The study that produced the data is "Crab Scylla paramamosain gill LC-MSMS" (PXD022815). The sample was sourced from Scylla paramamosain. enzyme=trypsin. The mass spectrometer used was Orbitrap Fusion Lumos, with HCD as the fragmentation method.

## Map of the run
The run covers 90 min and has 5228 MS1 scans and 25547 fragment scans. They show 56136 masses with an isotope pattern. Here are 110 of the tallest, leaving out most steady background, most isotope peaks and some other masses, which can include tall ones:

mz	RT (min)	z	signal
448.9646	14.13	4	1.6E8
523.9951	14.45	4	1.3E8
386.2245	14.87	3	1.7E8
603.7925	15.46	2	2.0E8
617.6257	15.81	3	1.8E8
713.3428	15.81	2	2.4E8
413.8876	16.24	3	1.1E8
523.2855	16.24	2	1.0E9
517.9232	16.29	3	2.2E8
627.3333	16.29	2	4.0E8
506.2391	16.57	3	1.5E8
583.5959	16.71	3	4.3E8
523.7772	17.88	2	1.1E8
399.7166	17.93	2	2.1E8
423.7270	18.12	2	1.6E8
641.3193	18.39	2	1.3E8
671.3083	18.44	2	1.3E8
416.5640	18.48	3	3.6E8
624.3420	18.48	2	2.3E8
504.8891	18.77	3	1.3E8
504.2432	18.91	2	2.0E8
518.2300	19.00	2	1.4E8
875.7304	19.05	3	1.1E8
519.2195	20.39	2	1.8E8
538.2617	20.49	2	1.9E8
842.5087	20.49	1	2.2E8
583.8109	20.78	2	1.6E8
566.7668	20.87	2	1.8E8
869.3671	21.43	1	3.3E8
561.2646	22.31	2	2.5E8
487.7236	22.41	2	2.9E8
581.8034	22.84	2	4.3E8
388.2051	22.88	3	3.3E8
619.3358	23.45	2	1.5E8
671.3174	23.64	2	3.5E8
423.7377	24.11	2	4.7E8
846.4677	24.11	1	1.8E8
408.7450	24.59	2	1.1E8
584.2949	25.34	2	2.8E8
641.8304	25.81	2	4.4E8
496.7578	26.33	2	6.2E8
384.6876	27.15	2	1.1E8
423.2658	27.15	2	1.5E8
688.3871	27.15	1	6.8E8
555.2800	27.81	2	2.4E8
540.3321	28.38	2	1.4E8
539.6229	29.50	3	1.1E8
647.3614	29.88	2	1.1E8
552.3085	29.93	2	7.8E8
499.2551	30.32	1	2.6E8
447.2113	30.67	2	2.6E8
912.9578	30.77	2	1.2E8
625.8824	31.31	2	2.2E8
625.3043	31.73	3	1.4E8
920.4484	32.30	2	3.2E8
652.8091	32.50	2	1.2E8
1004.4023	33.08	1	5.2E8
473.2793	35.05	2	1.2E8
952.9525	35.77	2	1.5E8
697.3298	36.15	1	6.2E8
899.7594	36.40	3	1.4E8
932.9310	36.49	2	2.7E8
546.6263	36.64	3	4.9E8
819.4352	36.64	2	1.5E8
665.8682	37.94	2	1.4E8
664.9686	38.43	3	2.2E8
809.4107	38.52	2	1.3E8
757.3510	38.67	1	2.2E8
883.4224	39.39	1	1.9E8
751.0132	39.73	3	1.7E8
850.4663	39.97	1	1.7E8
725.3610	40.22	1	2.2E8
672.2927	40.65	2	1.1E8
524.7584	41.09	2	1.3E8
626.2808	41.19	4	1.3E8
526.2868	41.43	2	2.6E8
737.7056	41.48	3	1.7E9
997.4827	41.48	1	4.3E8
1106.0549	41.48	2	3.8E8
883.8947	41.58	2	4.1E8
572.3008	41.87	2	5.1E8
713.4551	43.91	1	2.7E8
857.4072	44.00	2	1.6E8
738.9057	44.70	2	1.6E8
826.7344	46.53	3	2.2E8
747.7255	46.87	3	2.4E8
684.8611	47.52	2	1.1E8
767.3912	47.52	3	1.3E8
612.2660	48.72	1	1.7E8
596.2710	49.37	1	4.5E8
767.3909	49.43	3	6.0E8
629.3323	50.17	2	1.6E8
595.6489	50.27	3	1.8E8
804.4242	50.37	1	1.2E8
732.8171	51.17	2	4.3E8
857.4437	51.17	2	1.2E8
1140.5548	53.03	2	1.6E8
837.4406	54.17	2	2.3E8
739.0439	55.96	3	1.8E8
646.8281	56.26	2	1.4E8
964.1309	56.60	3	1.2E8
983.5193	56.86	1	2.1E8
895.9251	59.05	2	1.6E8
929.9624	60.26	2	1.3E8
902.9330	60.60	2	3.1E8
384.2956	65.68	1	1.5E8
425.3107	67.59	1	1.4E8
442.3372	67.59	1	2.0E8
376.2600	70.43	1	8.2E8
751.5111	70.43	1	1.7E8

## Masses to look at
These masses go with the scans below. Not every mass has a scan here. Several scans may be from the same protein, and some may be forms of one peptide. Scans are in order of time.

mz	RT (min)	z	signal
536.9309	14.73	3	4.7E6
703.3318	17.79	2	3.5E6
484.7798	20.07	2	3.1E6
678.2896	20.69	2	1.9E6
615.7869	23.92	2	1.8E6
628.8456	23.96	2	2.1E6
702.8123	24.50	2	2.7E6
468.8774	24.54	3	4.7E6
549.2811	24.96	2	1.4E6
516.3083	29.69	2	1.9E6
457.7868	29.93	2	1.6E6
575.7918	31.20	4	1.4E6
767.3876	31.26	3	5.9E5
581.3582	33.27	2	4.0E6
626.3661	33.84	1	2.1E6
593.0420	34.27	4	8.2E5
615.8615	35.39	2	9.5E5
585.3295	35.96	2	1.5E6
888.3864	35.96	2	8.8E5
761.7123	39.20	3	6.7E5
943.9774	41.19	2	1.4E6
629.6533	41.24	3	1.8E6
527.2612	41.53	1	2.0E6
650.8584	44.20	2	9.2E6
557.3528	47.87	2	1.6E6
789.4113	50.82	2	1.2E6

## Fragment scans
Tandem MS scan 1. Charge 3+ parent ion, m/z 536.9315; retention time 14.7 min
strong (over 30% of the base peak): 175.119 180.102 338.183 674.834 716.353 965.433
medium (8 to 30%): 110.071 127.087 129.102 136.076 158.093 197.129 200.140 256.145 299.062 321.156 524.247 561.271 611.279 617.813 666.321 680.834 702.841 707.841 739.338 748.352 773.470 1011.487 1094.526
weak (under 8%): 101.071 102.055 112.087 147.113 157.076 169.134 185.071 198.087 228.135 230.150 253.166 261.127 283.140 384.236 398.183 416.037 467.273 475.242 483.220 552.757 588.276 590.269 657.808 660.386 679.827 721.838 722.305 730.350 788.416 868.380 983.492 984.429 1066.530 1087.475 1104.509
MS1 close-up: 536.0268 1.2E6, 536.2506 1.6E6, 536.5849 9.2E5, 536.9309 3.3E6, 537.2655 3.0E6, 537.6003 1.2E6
Candidate peptides:
1. IM[Oxidation]NLRPEQSGEYR | 99%
From: Uncharacterized protein (O3P69_009997, A0AAW0SNL7)
Assignments: 101.07 imm. Q; 102.06 imm. E; 112.09 imm. R-NH3; 136.08 imm. Y; 158.09 y1-NH3+; 175.12 y1+; 197.13 b2-CH4SO+; 200.14 int NL-CO; 228.14 int NL; 261.13 b2+; 321.16 y2-NH3+; 338.18 y2+; 384.24 int NLR; 483.22 y8++; 524.25 y4+; 552.76 y9-NH3++; 561.27 y9++; 611.28 y5+; 617.81 y10++; 666.32 y11-NH3++; 674.83 y11++; 716.35 y12-CH4SO++; 722.31 y6-NH3+; 739.34 y6+; 748.35 y12++; 868.38 y7+; 965.43 y8+; 1104.51 y9-NH3+

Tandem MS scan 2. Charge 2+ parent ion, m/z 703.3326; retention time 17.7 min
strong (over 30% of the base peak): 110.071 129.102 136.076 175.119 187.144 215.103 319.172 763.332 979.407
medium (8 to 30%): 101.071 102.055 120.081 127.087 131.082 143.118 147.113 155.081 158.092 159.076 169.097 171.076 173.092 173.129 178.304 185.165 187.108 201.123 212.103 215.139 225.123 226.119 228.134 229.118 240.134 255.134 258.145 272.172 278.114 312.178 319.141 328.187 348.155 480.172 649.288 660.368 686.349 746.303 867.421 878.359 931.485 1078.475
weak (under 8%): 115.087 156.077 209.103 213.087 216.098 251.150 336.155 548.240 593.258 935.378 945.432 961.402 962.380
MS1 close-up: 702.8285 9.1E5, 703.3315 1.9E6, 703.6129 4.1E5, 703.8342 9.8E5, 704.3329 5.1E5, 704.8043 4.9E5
Candidate peptides:
1. VDIVTDNTNDGSR | 99%
From: Ig-like domain-containing protein (O3P69_007661, A0AAW0UZC0)
Assignments: 158.09 y1-NH3+; 175.12 y1+; 187.11 a2+; 215.10 b2+; 319.17 y3+; 328.19 b3+; 548.24 y5+; 649.29 y6+; 746.30 y7-NH3+; 763.33 y7+; 878.36 y8+; 961.40 y9-H2O+; 962.38 y9-NH3+; 979.41 y9+; 1078.48 y10+

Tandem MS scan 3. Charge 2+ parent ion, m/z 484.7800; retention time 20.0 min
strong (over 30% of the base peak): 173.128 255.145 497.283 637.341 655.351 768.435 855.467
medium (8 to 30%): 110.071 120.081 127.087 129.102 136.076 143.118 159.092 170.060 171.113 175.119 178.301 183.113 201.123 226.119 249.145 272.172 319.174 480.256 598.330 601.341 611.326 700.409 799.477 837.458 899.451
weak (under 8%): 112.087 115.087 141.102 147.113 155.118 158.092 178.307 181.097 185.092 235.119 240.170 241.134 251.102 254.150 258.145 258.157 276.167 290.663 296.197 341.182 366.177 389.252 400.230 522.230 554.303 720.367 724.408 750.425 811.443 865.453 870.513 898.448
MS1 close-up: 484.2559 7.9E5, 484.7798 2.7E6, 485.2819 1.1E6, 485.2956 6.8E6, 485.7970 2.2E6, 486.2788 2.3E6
Candidate peptides:
1. LSLGTPQPR | 99%
From: Ig-like domain-containing protein (O3P69_007661, A0AAW0UZC0)
Assignments: 112.09 imm. R-NH3; 143.12 int LG-CO; 158.09 y1-NH3+; 171.11 int LG; 173.13 a2+; 175.12 y1+; 183.11 b2-H2O+; 201.12 b2+; 226.12 int PQ; 249.15 y4++; 255.15 y2-NH3+; 258.15 int SLG; 272.17 y2+; 290.66 y5-H2O++; 296.20 b3-H2O+; 319.17 y6-H2O++; 400.23 y3+; 480.26 y4-NH3+; 497.28 y4+; 598.33 y5+; 637.34 y6-H2O+; 655.35 y6+; 750.43 y7-H2O+; 768.44 y7+; 837.46 y8-H2O+; 855.47 y8+

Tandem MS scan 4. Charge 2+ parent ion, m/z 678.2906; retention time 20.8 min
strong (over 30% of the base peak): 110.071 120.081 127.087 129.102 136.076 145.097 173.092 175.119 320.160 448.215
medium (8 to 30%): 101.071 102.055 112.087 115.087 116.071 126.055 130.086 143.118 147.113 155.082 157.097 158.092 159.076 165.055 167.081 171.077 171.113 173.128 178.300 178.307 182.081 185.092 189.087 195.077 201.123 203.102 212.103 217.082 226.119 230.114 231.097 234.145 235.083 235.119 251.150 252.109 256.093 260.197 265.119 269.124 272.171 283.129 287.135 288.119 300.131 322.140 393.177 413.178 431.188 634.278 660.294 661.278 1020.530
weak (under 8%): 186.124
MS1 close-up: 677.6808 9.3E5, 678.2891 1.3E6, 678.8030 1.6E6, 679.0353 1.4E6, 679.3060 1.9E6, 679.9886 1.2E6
Candidate peptides: unknown

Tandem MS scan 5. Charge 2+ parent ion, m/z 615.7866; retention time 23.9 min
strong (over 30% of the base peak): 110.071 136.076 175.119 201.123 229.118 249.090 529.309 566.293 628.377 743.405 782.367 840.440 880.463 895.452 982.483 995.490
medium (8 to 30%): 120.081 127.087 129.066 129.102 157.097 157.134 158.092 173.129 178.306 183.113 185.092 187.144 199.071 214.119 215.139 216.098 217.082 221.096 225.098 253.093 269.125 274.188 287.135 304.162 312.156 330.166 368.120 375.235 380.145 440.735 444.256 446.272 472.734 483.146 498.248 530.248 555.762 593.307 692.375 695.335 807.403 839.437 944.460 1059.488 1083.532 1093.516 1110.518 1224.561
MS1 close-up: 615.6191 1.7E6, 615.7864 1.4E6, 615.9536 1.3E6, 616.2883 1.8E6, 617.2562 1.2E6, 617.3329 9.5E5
Candidate peptides:
1. M[Oxidation]TSLSEYVER | 99%
From: Heat shock protein 83 (O3P69_005598, L7UUR5)
Assignments: 136.08 imm. Y; 158.09 y1-NH3+; 175.12 y1+; 185.09 b2-CH4SO+; 221.10 a2+; 249.09 b2+; 287.14 y2-NH3+; 304.16 y2+; 312.16 int LSE-H2O; 330.17 int LSE; 380.15 int SEY; 566.29 y4+; 695.34 y5+; 782.37 y6+; 895.45 y7+; 982.48 y8+; 1083.53 y9+

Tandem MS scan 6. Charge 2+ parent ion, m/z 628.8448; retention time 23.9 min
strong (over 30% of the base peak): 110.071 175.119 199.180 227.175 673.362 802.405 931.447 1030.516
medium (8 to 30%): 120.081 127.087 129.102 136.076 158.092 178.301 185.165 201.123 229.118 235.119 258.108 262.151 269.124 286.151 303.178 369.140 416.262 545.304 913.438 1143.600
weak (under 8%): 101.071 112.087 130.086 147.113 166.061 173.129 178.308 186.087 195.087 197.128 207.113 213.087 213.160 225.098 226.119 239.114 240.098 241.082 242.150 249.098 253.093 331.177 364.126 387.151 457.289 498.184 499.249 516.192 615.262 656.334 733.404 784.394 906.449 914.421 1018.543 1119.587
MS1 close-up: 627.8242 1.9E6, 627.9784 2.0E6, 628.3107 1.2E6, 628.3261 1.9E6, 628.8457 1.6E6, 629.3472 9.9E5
Candidate peptides:
1. ILVEEQEIQR | 99%
From: Band 7 domain-containing protein (O3P69_003731, A0AAW0UD93)
Assignments: 101.07 imm. Q; 112.09 imm. R-NH3; 158.09 y1-NH3+; 175.12 y1+; 185.17 int LV-CO; 199.18 a2+; 201.12 int VE-CO; 213.16 int LV; 227.18 b2+; 229.12 int VE; 240.10 int EQ-H2O; 242.15 int IQ; 258.11 int EQ; 286.15 y2-NH3+; 303.18 y2+; 369.14 int EEQ-H2O; 387.15 int EEQ; 416.26 y3+; 499.25 int QEIQ; 516.19 int EEQE; 545.30 y4+; 656.33 y5-NH3+; 673.36 y5+; 784.39 y6-H2O+; 802.41 y6+; 913.44 y7-H2O+; 914.42 y7-NH3+; 931.45 y7+; 1030.52 y8+; 1143.60 y9+

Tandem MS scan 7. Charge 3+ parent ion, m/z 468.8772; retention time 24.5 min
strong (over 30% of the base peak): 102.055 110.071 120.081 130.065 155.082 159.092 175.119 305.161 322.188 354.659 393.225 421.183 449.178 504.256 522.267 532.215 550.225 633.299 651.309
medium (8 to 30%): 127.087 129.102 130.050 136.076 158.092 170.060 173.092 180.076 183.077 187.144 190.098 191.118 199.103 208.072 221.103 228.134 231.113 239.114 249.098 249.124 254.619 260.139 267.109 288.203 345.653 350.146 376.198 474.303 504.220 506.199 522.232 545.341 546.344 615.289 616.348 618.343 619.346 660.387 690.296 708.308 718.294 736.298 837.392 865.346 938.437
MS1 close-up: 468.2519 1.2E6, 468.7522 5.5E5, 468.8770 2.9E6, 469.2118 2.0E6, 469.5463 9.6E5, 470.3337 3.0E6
Candidate peptides:
1. EAEHTWEEAFR | 99%
From: Uncharacterized protein (O3P69_009997, A0AAW0SNL7)
Assignments: 102.06 a1+; 110.07 imm. H; 120.08 imm. F; 158.09 y1-NH3+; 159.09 imm. W; 173.09 a2+; 175.12 y1+; 183.08 b2-H2O+; 221.10 int HT-H2O; 239.11 int HT; 249.10 int EH-H2O; 267.11 int EH; 305.16 y2-NH3+; 322.19 y2+; 376.20 y3-NH3+; 393.23 y3+; 449.18 b4-H2O+; 504.26 y4-H2O+; 522.27 y4+; 550.23 b5-H2O+; 633.30 y5-H2O+; 651.31 y5+; 736.30 b6-H2O+; 837.39 y6+; 865.35 b7-H2O+; 938.44 y7+

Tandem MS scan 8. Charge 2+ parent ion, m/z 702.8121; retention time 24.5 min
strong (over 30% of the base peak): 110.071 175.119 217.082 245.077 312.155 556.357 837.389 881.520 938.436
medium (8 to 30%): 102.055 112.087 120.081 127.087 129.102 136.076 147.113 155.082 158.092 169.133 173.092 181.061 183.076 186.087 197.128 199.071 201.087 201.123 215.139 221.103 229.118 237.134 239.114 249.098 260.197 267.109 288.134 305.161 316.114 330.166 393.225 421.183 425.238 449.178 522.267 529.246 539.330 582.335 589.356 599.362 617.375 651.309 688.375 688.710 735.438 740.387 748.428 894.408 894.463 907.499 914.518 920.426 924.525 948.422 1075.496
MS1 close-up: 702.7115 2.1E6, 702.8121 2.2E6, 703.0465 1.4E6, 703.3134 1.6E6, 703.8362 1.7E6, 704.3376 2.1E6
The same neutral mass as scan 7, at another charge and at about the same time. Recurring here: scan 7's y1+, y3+, y4+, y5+, y6+ and y7+.
Candidate peptides:
1. EAEHTWEEAFR | 99%
From: Uncharacterized protein (O3P69_009997, A0AAW0SNL7)
Assignments: 102.06 a1+; 110.07 imm. H; 112.09 imm. R-NH3; 120.08 imm. F; 158.09 y1-NH3+; 173.09 a2+; 175.12 y1+; 183.08 b2-H2O+; 201.09 b2+; 221.10 int HT-H2O; 239.11 int HT; 249.10 int EH-H2O; 267.11 int EH; 288.13 int TW; 305.16 y2-NH3+; 393.23 y3+; 449.18 b4-H2O+; 522.27 y4+; 529.25 y8-H2O++; 651.31 y5+; 837.39 y6+; 920.43 y7-H2O+; 938.44 y7+; 1075.50 y8+

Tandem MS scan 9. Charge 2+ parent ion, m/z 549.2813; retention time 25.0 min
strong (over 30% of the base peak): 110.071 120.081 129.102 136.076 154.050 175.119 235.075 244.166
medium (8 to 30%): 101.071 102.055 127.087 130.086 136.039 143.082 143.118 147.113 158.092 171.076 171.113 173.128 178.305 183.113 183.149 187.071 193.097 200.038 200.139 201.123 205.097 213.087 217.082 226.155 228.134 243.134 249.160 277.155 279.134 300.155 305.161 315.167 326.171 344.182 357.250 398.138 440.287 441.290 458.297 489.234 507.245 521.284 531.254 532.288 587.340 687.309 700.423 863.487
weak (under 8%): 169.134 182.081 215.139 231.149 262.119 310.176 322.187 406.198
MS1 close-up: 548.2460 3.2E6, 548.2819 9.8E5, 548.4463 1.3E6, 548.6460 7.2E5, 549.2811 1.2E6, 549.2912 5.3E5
Candidate peptides:
1. SM[Oxidation]YLETLPK | 99%
From: Band 7 domain-containing protein (O3P69_003731, A0AAW0UD93)
Assignments: 102.06 imm. E; 129.10 y1-H2O+; 130.09 y1-NH3+; 136.08 imm. Y; 147.11 y1+; 171.08 b2-CH4SO+; 226.16 y2-H2O+; 235.08 b2+; 244.17 y2+; 326.17 int LET-H2O; 344.18 int LET; 357.25 y3+; 398.14 b3+; 406.20 int YLE; 440.29 y4-H2O+; 458.30 y4+; 507.25 int YLET; 587.34 y5+; 700.42 y6+; 863.49 y7+

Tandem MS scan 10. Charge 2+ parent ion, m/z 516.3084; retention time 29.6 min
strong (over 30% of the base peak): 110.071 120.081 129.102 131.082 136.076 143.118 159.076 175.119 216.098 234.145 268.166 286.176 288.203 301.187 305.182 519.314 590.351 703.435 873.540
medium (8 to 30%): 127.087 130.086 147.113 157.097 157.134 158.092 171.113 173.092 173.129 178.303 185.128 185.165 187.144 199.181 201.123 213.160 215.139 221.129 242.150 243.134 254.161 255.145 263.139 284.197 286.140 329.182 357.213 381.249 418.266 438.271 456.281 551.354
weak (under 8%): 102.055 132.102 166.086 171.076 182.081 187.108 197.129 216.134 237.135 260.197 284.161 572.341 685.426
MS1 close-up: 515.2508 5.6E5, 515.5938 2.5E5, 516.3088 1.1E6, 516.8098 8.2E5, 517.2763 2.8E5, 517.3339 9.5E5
Candidate peptides:
1. SAGLIATIASK | 99%
From: Uncharacterized protein (O3P69_009997, A0AAW0SNL7)
Assignments: 129.10 y1-H2O+; 130.09 y1-NH3+; 131.08 a2+; 143.12 int GL-CO; 147.11 y1+; 157.13 int IA-CO; 159.08 b2+; 171.11 int GL; 173.09 int AT; 185.13 int IA; 187.14 int TI-CO; 197.13 int TI-H2O; 215.14 int TI; 216.10 b3+; 216.13 y2-H2O+; 234.15 y2+; 242.15 int AGL; 268.17 int IAT-H2O; 284.20 int GLI; 286.18 int IAT; 301.19 a4+; 305.18 y3+; 329.18 b4+; 357.21 int ATIA; 418.27 y4+; 519.31 y5+; 572.34 y6-H2O+; 590.35 y6+; 685.43 y7-H2O+; 703.44 y7+; 873.54 y9+

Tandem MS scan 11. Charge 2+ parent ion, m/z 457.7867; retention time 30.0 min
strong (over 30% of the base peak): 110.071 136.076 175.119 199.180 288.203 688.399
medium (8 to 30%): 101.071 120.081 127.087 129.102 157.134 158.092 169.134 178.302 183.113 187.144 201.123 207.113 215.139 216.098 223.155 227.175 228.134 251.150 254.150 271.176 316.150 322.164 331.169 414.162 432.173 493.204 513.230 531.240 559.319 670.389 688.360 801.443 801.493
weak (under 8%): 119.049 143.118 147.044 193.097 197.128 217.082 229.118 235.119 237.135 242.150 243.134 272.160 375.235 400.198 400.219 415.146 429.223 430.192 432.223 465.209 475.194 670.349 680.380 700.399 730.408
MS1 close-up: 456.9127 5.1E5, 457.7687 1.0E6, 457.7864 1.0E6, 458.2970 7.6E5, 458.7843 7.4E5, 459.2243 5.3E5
Candidate peptides:
1. IIGTLLER | 45%
From: Eukaryotic translation initiation factor 4 gamma 1-like (O3P69_010288, A0AAW0TUX6), if the peptide is right
Assignments: 158.09 y1-NH3+; 175.12 y1+; 199.18 a2+; 227.18 b2+; 254.15 int IGT-H2O; 272.16 int IGT; 400.22 y3-NH3+; 670.39 y6-H2O+; 688.40 y6+; 801.49 y7+

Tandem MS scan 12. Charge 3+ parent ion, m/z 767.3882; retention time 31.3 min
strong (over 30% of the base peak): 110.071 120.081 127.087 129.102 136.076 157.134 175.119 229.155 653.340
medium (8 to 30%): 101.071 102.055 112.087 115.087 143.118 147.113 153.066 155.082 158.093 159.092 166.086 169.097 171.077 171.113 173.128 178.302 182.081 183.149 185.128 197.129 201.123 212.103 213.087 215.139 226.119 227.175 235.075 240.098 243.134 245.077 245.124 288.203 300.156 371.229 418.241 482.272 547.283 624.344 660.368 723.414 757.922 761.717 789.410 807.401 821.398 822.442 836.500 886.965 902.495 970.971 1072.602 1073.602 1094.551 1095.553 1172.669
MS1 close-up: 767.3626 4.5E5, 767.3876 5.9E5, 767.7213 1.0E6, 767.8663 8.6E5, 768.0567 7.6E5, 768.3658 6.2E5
Candidate peptides:
1. QERDEEGREVGILEIEGVSR | 90%
From: Uncharacterized protein (O3P69_009997, A0AAW0SNL7)
Assignments: 101.07 a1+; 102.06 imm. E; 112.09 imm. R-NH3; 158.09 y1-NH3+; 175.12 y1+; 240.10 b2-H2O+; 245.12 y2-NH3+; 300.16 int IEG; 418.24 y4+; 547.28 y5+; 660.37 y6+; 761.72 p-NH3+++; 789.41 y7+; 902.50 y8+; 1072.60 y10+

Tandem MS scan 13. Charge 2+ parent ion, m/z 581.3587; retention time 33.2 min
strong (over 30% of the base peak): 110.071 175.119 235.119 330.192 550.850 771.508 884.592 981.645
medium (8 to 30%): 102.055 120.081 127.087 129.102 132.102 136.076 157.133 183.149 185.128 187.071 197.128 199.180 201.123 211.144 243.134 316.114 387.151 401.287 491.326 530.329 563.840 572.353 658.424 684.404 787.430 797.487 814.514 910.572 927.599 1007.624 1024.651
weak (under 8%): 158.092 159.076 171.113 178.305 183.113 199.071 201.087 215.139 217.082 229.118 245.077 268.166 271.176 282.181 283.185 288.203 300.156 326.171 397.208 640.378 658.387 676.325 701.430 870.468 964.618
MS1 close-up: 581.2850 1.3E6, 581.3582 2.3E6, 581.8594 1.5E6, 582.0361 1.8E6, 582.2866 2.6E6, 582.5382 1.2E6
Candidate peptides:
1. HPLIK[Carbamyl]ELLR | 90%
From: Heat shock protein 83 (O3P69_005598, L7UUR5)
Assignments: 102.06 imm. E; 110.07 imm. H; 158.09 y1-NH3+; 175.12 y1+; 235.12 b2+; 271.18 y2-NH3+; 288.20 y2+; 330.19 b3-H2O+; 401.29 y3+; 530.33 y4+; 572.35 p-H2O++; 684.40 y5-NH3+; 701.43 y5+; 797.49 y6-NH3+; 814.51 y6+; 910.57 y7-NH3+; 927.60 y7+; 1007.62 y8-NH3+; 1024.65 y8+

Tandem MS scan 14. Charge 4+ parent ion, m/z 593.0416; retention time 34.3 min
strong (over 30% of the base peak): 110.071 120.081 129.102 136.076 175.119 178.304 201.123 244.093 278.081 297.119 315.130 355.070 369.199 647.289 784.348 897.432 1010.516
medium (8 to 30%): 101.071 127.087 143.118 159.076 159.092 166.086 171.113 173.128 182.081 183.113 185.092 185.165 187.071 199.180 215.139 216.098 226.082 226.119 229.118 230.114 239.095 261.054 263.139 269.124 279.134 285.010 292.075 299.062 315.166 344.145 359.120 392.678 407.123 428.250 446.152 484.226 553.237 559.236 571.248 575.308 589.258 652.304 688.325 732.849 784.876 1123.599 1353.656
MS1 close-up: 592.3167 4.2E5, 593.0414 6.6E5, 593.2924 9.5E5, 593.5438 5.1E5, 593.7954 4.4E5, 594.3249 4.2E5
Candidate peptides:
1. GGGSTTQVLSQDDIILHYDGHR | 99%
From: Ig-like domain-containing protein (O3P69_007661, A0AAW0UZC0)
Assignments: 101.07 imm. Q; 110.07 imm. H; 136.08 imm. Y; 173.13 int LS-CO; 175.12 y1+; 183.11 int LS-H2O; 201.12 int LS; 216.10 int SQ; 229.12 int DI; 230.11 int TQ; 244.09 int QD; 344.15 int DDI; 359.12 int QDD; 369.20 y3+; 392.68 y6++; 428.25 int QVLS; 446.15 int SQDD; 484.23 y4+; 571.25 b7-H2O+; 589.26 b7+; 647.29 y5+; 688.33 b8+; 732.85 y12-NH3++; 784.35 y6+; 784.88 y13++; 897.43 y7+; 1010.52 y8+; 1123.60 y9+; 1353.66 y11+

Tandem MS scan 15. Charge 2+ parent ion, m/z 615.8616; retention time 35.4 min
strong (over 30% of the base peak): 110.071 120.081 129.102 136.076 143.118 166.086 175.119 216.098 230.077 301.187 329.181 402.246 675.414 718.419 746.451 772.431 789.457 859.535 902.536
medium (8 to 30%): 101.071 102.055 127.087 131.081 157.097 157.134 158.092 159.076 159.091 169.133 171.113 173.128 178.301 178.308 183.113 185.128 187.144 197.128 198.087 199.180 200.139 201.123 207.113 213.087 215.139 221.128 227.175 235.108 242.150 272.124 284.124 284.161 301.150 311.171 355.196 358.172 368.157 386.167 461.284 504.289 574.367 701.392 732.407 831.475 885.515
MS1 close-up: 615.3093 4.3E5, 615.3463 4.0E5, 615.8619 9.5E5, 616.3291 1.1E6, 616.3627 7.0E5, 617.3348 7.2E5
Relative to scan 10, this peptide measures about 199.11 Da heavier. The peaks in common include scan 10's b2+, b3+ and b4+. Shifted by that mass: that scan's y3+ to 504.29 (y4+ here), y5+ to 718.42 (y6+ here), y6+ to 789.46 (y7+ here), y7+ to 902.54 (y8+ here).
Candidate peptides:
1. SAGLIATIASK[Carbamyl]R | 55%
From: Uncharacterized protein (O3P69_009997, A0AAW0SNL7), if the peptide is right
Assignments: 131.08 a2+; 158.09 y1-NH3+; 159.08 b2+; 175.12 y1+; 198.09 b3-H2O+; 216.10 b3+; 242.15 int AGL; 301.19 a4+; 311.17 b4-H2O+; 329.18 b4+; 504.29 y4+; 701.39 y6-NH3+; 718.42 y6+; 772.43 y7-NH3+; 789.46 y7+; 902.54 y8+

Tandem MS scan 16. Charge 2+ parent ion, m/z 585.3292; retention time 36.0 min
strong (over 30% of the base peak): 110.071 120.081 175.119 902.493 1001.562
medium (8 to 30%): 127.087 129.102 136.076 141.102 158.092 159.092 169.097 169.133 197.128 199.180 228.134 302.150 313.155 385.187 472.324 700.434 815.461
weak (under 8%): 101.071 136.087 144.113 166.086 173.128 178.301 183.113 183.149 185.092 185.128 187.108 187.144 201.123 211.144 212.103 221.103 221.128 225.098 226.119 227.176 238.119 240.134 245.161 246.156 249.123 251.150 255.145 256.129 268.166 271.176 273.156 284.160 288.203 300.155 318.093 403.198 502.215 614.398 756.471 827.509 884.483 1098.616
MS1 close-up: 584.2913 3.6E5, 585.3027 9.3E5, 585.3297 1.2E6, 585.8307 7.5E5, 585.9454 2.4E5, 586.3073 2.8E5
Candidate peptides:
1. APVSDDIALIR | 99%
From: Peptidase S1 domain-containing protein (O3P69_010793, A0AAW0TF66)
Assignments: 141.10 a2+; 158.09 y1-NH3+; 169.10 b2+; 169.13 int PV-CO; 175.12 y1+; 185.13 int IA; 187.11 int VS; 197.13 int PV; 199.18 int LI-CO; 227.18 int LI; 268.17 b3+; 271.18 y2-NH3+; 284.16 int PVS; 288.20 y2+; 300.16 int DIA; 318.09 int SDD; 472.32 y4+; 700.43 y6+; 815.46 y7+; 884.48 y8-H2O+; 902.49 y8+; 1001.56 y9+; 1098.62 y10+

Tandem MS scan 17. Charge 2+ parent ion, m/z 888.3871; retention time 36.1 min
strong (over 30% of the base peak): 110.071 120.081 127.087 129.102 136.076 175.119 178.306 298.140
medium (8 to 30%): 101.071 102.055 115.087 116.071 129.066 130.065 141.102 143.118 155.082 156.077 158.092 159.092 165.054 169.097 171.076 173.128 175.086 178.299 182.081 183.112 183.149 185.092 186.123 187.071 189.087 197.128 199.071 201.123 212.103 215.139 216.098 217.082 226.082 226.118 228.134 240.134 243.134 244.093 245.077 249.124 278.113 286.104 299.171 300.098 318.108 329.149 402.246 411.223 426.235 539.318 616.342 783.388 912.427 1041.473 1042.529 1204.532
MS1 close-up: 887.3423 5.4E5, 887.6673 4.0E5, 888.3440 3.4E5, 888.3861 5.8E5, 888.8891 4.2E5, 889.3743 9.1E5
Candidate peptides:
1. KPAEIEDEEYNEFY | 95%
From: Heat shock protein 83 (O3P69_005598, L7UUR5)
Assignments: 102.06 imm. E; 120.08 imm. F; 136.08 imm. Y; 182.08 y1+; 298.14 int PAE; 329.15 y2+; 411.22 int PAEI; 426.24 b4+; 539.32 b5+; 783.39 b7+; 912.43 b8+; 1041.47 b9+; 1204.53 b10+

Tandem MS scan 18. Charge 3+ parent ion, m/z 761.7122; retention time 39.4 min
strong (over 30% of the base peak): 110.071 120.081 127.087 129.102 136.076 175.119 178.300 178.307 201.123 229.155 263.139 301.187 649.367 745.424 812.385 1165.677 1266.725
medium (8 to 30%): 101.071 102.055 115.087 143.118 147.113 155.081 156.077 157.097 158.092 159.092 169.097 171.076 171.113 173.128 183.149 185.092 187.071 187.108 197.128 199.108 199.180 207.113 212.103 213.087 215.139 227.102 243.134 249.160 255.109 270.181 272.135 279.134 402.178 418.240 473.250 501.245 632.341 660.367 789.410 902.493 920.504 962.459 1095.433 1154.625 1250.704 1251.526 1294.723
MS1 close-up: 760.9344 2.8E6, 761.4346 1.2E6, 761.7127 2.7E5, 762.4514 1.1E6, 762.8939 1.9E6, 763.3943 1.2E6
Against scan 12, the neutral mass is about 17.03 Da lighter. Shared peaks include that scan's y1+, y4+, y6+, y7+ and y8+.
Candidate peptides:
1. [Gln->pyro-Glu]-QERDEEGREVGILEIEGVSR | 90%
From: Uncharacterized protein (O3P69_009997, A0AAW0SNL7)
Assignments: 101.07 imm. Q; 102.06 imm. E; 158.09 y1-NH3+; 175.12 y1+; 213.09 a2+; 418.24 y4+; 660.37 y6+; 789.41 y7+; 812.39 b14++; 902.49 y8+; 1095.43 b9-NH3+; 1251.53 b11-NH3+

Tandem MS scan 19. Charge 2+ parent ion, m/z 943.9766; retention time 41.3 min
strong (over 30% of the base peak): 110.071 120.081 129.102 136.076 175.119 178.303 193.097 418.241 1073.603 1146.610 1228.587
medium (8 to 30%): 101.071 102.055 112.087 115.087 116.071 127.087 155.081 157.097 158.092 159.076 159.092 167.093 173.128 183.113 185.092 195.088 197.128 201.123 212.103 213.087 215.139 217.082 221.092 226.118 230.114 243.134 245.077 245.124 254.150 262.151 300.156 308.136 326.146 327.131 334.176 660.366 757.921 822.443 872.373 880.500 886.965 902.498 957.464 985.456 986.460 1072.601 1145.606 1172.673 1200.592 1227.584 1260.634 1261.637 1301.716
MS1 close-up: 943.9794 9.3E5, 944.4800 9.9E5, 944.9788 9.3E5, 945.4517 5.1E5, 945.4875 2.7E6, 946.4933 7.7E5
Against scan 12, this peptide measures about 413.20 Da lighter. Shared peaks include scan 12's y1+, y4+, y6+, y8+ and y10+.
Candidate peptides:
1. DEEGREVGILEIEGVSR | 99%
From: Uncharacterized protein (O3P69_009997, A0AAW0SNL7)
Assignments: 102.06 imm. E; 112.09 imm. R-NH3; 158.09 y1-NH3+; 175.12 y1+; 217.08 a2+; 245.08 b2+; 245.12 y2-NH3+; 262.15 y2+; 300.16 int IEG; 418.24 y4+; 660.37 y6+; 872.37 b8+; 902.50 y8+; 957.46 a9+; 985.46 b9+; 986.46 b9+ M+1; 1072.60 y10+; 1227.58 b11+

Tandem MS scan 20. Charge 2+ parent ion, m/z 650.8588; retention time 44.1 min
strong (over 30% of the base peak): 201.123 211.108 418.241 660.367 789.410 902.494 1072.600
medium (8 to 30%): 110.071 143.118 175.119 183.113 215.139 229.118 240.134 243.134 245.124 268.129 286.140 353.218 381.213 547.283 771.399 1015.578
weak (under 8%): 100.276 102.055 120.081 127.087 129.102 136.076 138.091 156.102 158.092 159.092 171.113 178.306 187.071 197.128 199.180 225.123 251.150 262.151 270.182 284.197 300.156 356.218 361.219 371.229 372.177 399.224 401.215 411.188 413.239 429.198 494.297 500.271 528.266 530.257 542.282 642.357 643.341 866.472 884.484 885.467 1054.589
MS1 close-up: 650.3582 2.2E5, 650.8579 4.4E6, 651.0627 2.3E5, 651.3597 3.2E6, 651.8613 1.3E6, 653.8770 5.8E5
Compared with scan 19, this peptide measures about 586.24 Da lighter. Recurring here: scan 19's y1+, y2+, y4+, y6+, y8+ and y10+. Moved by the same mass: that scan's b8+ to 286.14 (b3+ here), b9+ to 399.22 (b4+ here).
Candidate peptides:
1. EVGILEIEGVSR | 99%
From: Uncharacterized protein (O3P69_009997, A0AAW0SNL7)
Assignments: 102.06 a1+; 143.12 int GI-CO; 158.09 y1-NH3+; 171.11 int GI; 175.12 y1+; 187.07 int EG; 201.12 a2+; 211.11 b2-H2O+; 215.14 int LE-CO; 225.12 int LE-H2O; 229.12 b2+; 243.13 int LE; 245.12 y2-NH3+; 262.15 y2+; 268.13 b3-H2O+; 270.18 int VGI; 284.20 int GIL; 286.14 b3+; 300.16 int IEG; 356.22 int ILE; 361.22 y3+; 371.23 a4+; 372.18 int EIE; 381.21 b4-H2O+; 399.22 b4+; 401.22 y4-NH3+; 413.24 int GILE; 418.24 y4+; 429.20 int EIEG; 494.30 b5-H2O+; 530.26 y5-NH3+; 547.28 y5+; 643.34 y6-NH3+; 660.37 y6+; 771.40 y7-H2O+; 789.41 y7+; 884.48 y8-H2O+; 885.47 y8-NH3+; 902.49 y8+; 1015.58 y9+; 1054.59 y10-H2O+; 1072.60 y10+

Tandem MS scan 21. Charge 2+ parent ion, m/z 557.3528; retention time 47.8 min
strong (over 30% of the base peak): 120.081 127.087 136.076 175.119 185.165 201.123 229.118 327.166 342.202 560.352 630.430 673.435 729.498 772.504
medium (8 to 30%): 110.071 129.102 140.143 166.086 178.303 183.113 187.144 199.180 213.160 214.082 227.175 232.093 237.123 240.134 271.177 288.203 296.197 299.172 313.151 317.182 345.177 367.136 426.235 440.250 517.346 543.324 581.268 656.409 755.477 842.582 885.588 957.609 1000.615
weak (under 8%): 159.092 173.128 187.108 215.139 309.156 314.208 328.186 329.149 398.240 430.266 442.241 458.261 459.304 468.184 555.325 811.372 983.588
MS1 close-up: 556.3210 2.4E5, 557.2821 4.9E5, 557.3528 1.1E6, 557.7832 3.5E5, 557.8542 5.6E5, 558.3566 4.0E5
Candidate peptides:
1. LDLVITK[Carbamyl]LR | 90%
From: Uncharacterized protein (O3P69_009997, A0AAW0SNL7)
Assignments: 175.12 y1+; 201.12 a2+; 229.12 b2+; 271.18 y2-NH3+; 288.20 y2+; 314.21 a3+; 328.19 int DLV; 342.20 b3+; 459.30 y3+; 543.32 y4-NH3+; 560.35 y4+; 656.41 y5-NH3+; 673.44 y5+; 755.48 y6-NH3+; 772.50 y6+; 885.59 y7+; 983.59 y8-NH3+; 1000.62 y8+

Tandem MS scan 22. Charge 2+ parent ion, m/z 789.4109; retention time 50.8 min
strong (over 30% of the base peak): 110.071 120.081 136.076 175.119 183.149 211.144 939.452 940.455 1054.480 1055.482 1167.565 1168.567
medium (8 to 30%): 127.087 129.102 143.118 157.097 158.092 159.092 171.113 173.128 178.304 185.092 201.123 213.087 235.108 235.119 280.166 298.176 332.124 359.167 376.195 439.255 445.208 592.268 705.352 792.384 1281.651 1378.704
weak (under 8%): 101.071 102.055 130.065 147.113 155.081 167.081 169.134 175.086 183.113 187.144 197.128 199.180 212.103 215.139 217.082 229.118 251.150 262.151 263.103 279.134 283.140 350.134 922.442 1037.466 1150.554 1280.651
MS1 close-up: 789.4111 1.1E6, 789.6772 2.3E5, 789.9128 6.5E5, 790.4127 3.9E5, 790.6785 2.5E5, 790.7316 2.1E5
Candidate peptides:
1. ISPIIDFSISENSR | 99%
From: Ig-like domain-containing protein (O3P69_007661, A0AAW0UZC0)
Assignments: 102.06 imm. E; 120.08 imm. F; 158.09 y1-NH3+; 173.13 a2+; 175.12 y1+; 183.11 b2-H2O+; 201.12 b2+; 262.15 y2+; 280.17 b3-H2O+; 298.18 b3+; 332.12 int DFS-H2O; 350.13 int DFS; 359.17 y3-NH3+; 376.20 y3+; 439.26 int PIID; 592.27 y5+; 705.35 y6+; 792.38 y7+; 939.45 y8+; 1054.48 y9+; 1167.57 y10+; 1280.65 y11+

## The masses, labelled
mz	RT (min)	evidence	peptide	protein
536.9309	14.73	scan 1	IM[Oxidation]NLRPEQSGEYR	Uncharacterized protein (A0AAW0SNL7)
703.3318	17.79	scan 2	VDIVTDNTNDGSR	Ig-like domain-containing protein (A0AAW0UZC0)
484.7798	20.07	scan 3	LSLGTPQPR	Ig-like domain-containing protein (A0AAW0UZC0)
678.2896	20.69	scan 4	no label	-
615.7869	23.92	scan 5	M[Oxidation]TSLSEYVER	Heat shock protein 83 (L7UUR5)
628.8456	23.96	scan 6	ILVEEQEIQR	Band 7 domain-containing protein (A0AAW0UD93)
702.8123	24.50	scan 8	EAEHTWEEAFR	Uncharacterized protein (A0AAW0SNL7)
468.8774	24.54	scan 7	EAEHTWEEAFR	Uncharacterized protein (A0AAW0SNL7)
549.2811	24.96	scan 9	SM[Oxidation]YLETLPK	Band 7 domain-containing protein (A0AAW0UD93)
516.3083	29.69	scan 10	SAGLIATIASK	Uncharacterized protein (A0AAW0SNL7)
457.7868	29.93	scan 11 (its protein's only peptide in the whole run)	IIGTLLER (only a guess)	Eukaryotic translation initiation factor 4 gamma 1-like (A0AAW0TUX6), if the peptide is right (rests on one peptide)
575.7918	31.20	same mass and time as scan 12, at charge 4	QERDEEGREVGILEIEGVSR	Uncharacterized protein (A0AAW0SNL7)
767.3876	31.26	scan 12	QERDEEGREVGILEIEGVSR	Uncharacterized protein (A0AAW0SNL7)
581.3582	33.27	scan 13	HPLIK[Carbamyl]ELLR	Heat shock protein 83 (L7UUR5)
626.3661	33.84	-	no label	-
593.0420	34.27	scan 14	GGGSTTQVLSQDDIILHYDGHR	Ig-like domain-containing protein (A0AAW0UZC0)
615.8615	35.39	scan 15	SAGLIATIASK[Carbamyl]R (uncertain)	Uncharacterized protein (A0AAW0SNL7), if the peptide is right
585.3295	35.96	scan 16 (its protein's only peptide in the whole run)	APVSDDIALIR	Peptidase S1 domain-containing protein (A0AAW0TF66) (rests on one peptide)
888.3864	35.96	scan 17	KPAEIEDEEYNEFY	Heat shock protein 83 (L7UUR5)
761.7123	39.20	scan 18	[Gln->pyro-Glu]-QERDEEGREVGILEIEGVSR	Uncharacterized protein (A0AAW0SNL7)
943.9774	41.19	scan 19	DEEGREVGILEIEGVSR	Uncharacterized protein (A0AAW0SNL7)
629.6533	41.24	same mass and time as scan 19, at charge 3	DEEGREVGILEIEGVSR	Uncharacterized protein (A0AAW0SNL7)
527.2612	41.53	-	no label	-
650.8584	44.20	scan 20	EVGILEIEGVSR	Uncharacterized protein (A0AAW0SNL7)
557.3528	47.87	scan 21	LDLVITK[Carbamyl]LR	Uncharacterized protein (A0AAW0SNL7)
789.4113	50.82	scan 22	ISPIIDFSISENSR	Ig-like domain-containing protein (A0AAW0UZC0)

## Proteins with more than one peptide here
- Scans 1, 7, 8, 10, 12, 18, 19, 20 and 21: 7 peptides of Uncharacterized protein (O3P69_009997, A0AAW0SNL7). These scans cover residues 86-94, 274-286, 363-382, 546-556 and 779-789 of its 914 residues. Scan 15 may belong here too.
- Scans 2, 3, 14 and 22: 4 peptides of Ig-like domain-containing protein (O3P69_007661, A0AAW0UZC0). These scans cover residues 993-1001, 1172-1184, 1271-1284 and 1293-1314 of its 1457 residues.
- Scans 5, 13 and 17: 3 peptides of Heat shock protein 83 (O3P69_005598, L7UUR5). These scans cover residues 348-361, 521-530 and 691-699 of its 790 residues.
- Scans 6 and 9: 2 peptides of Band 7 domain-containing protein (O3P69_003731, A0AAW0UD93). These scans cover residues 268-277 and 358-366 of its 426 residues.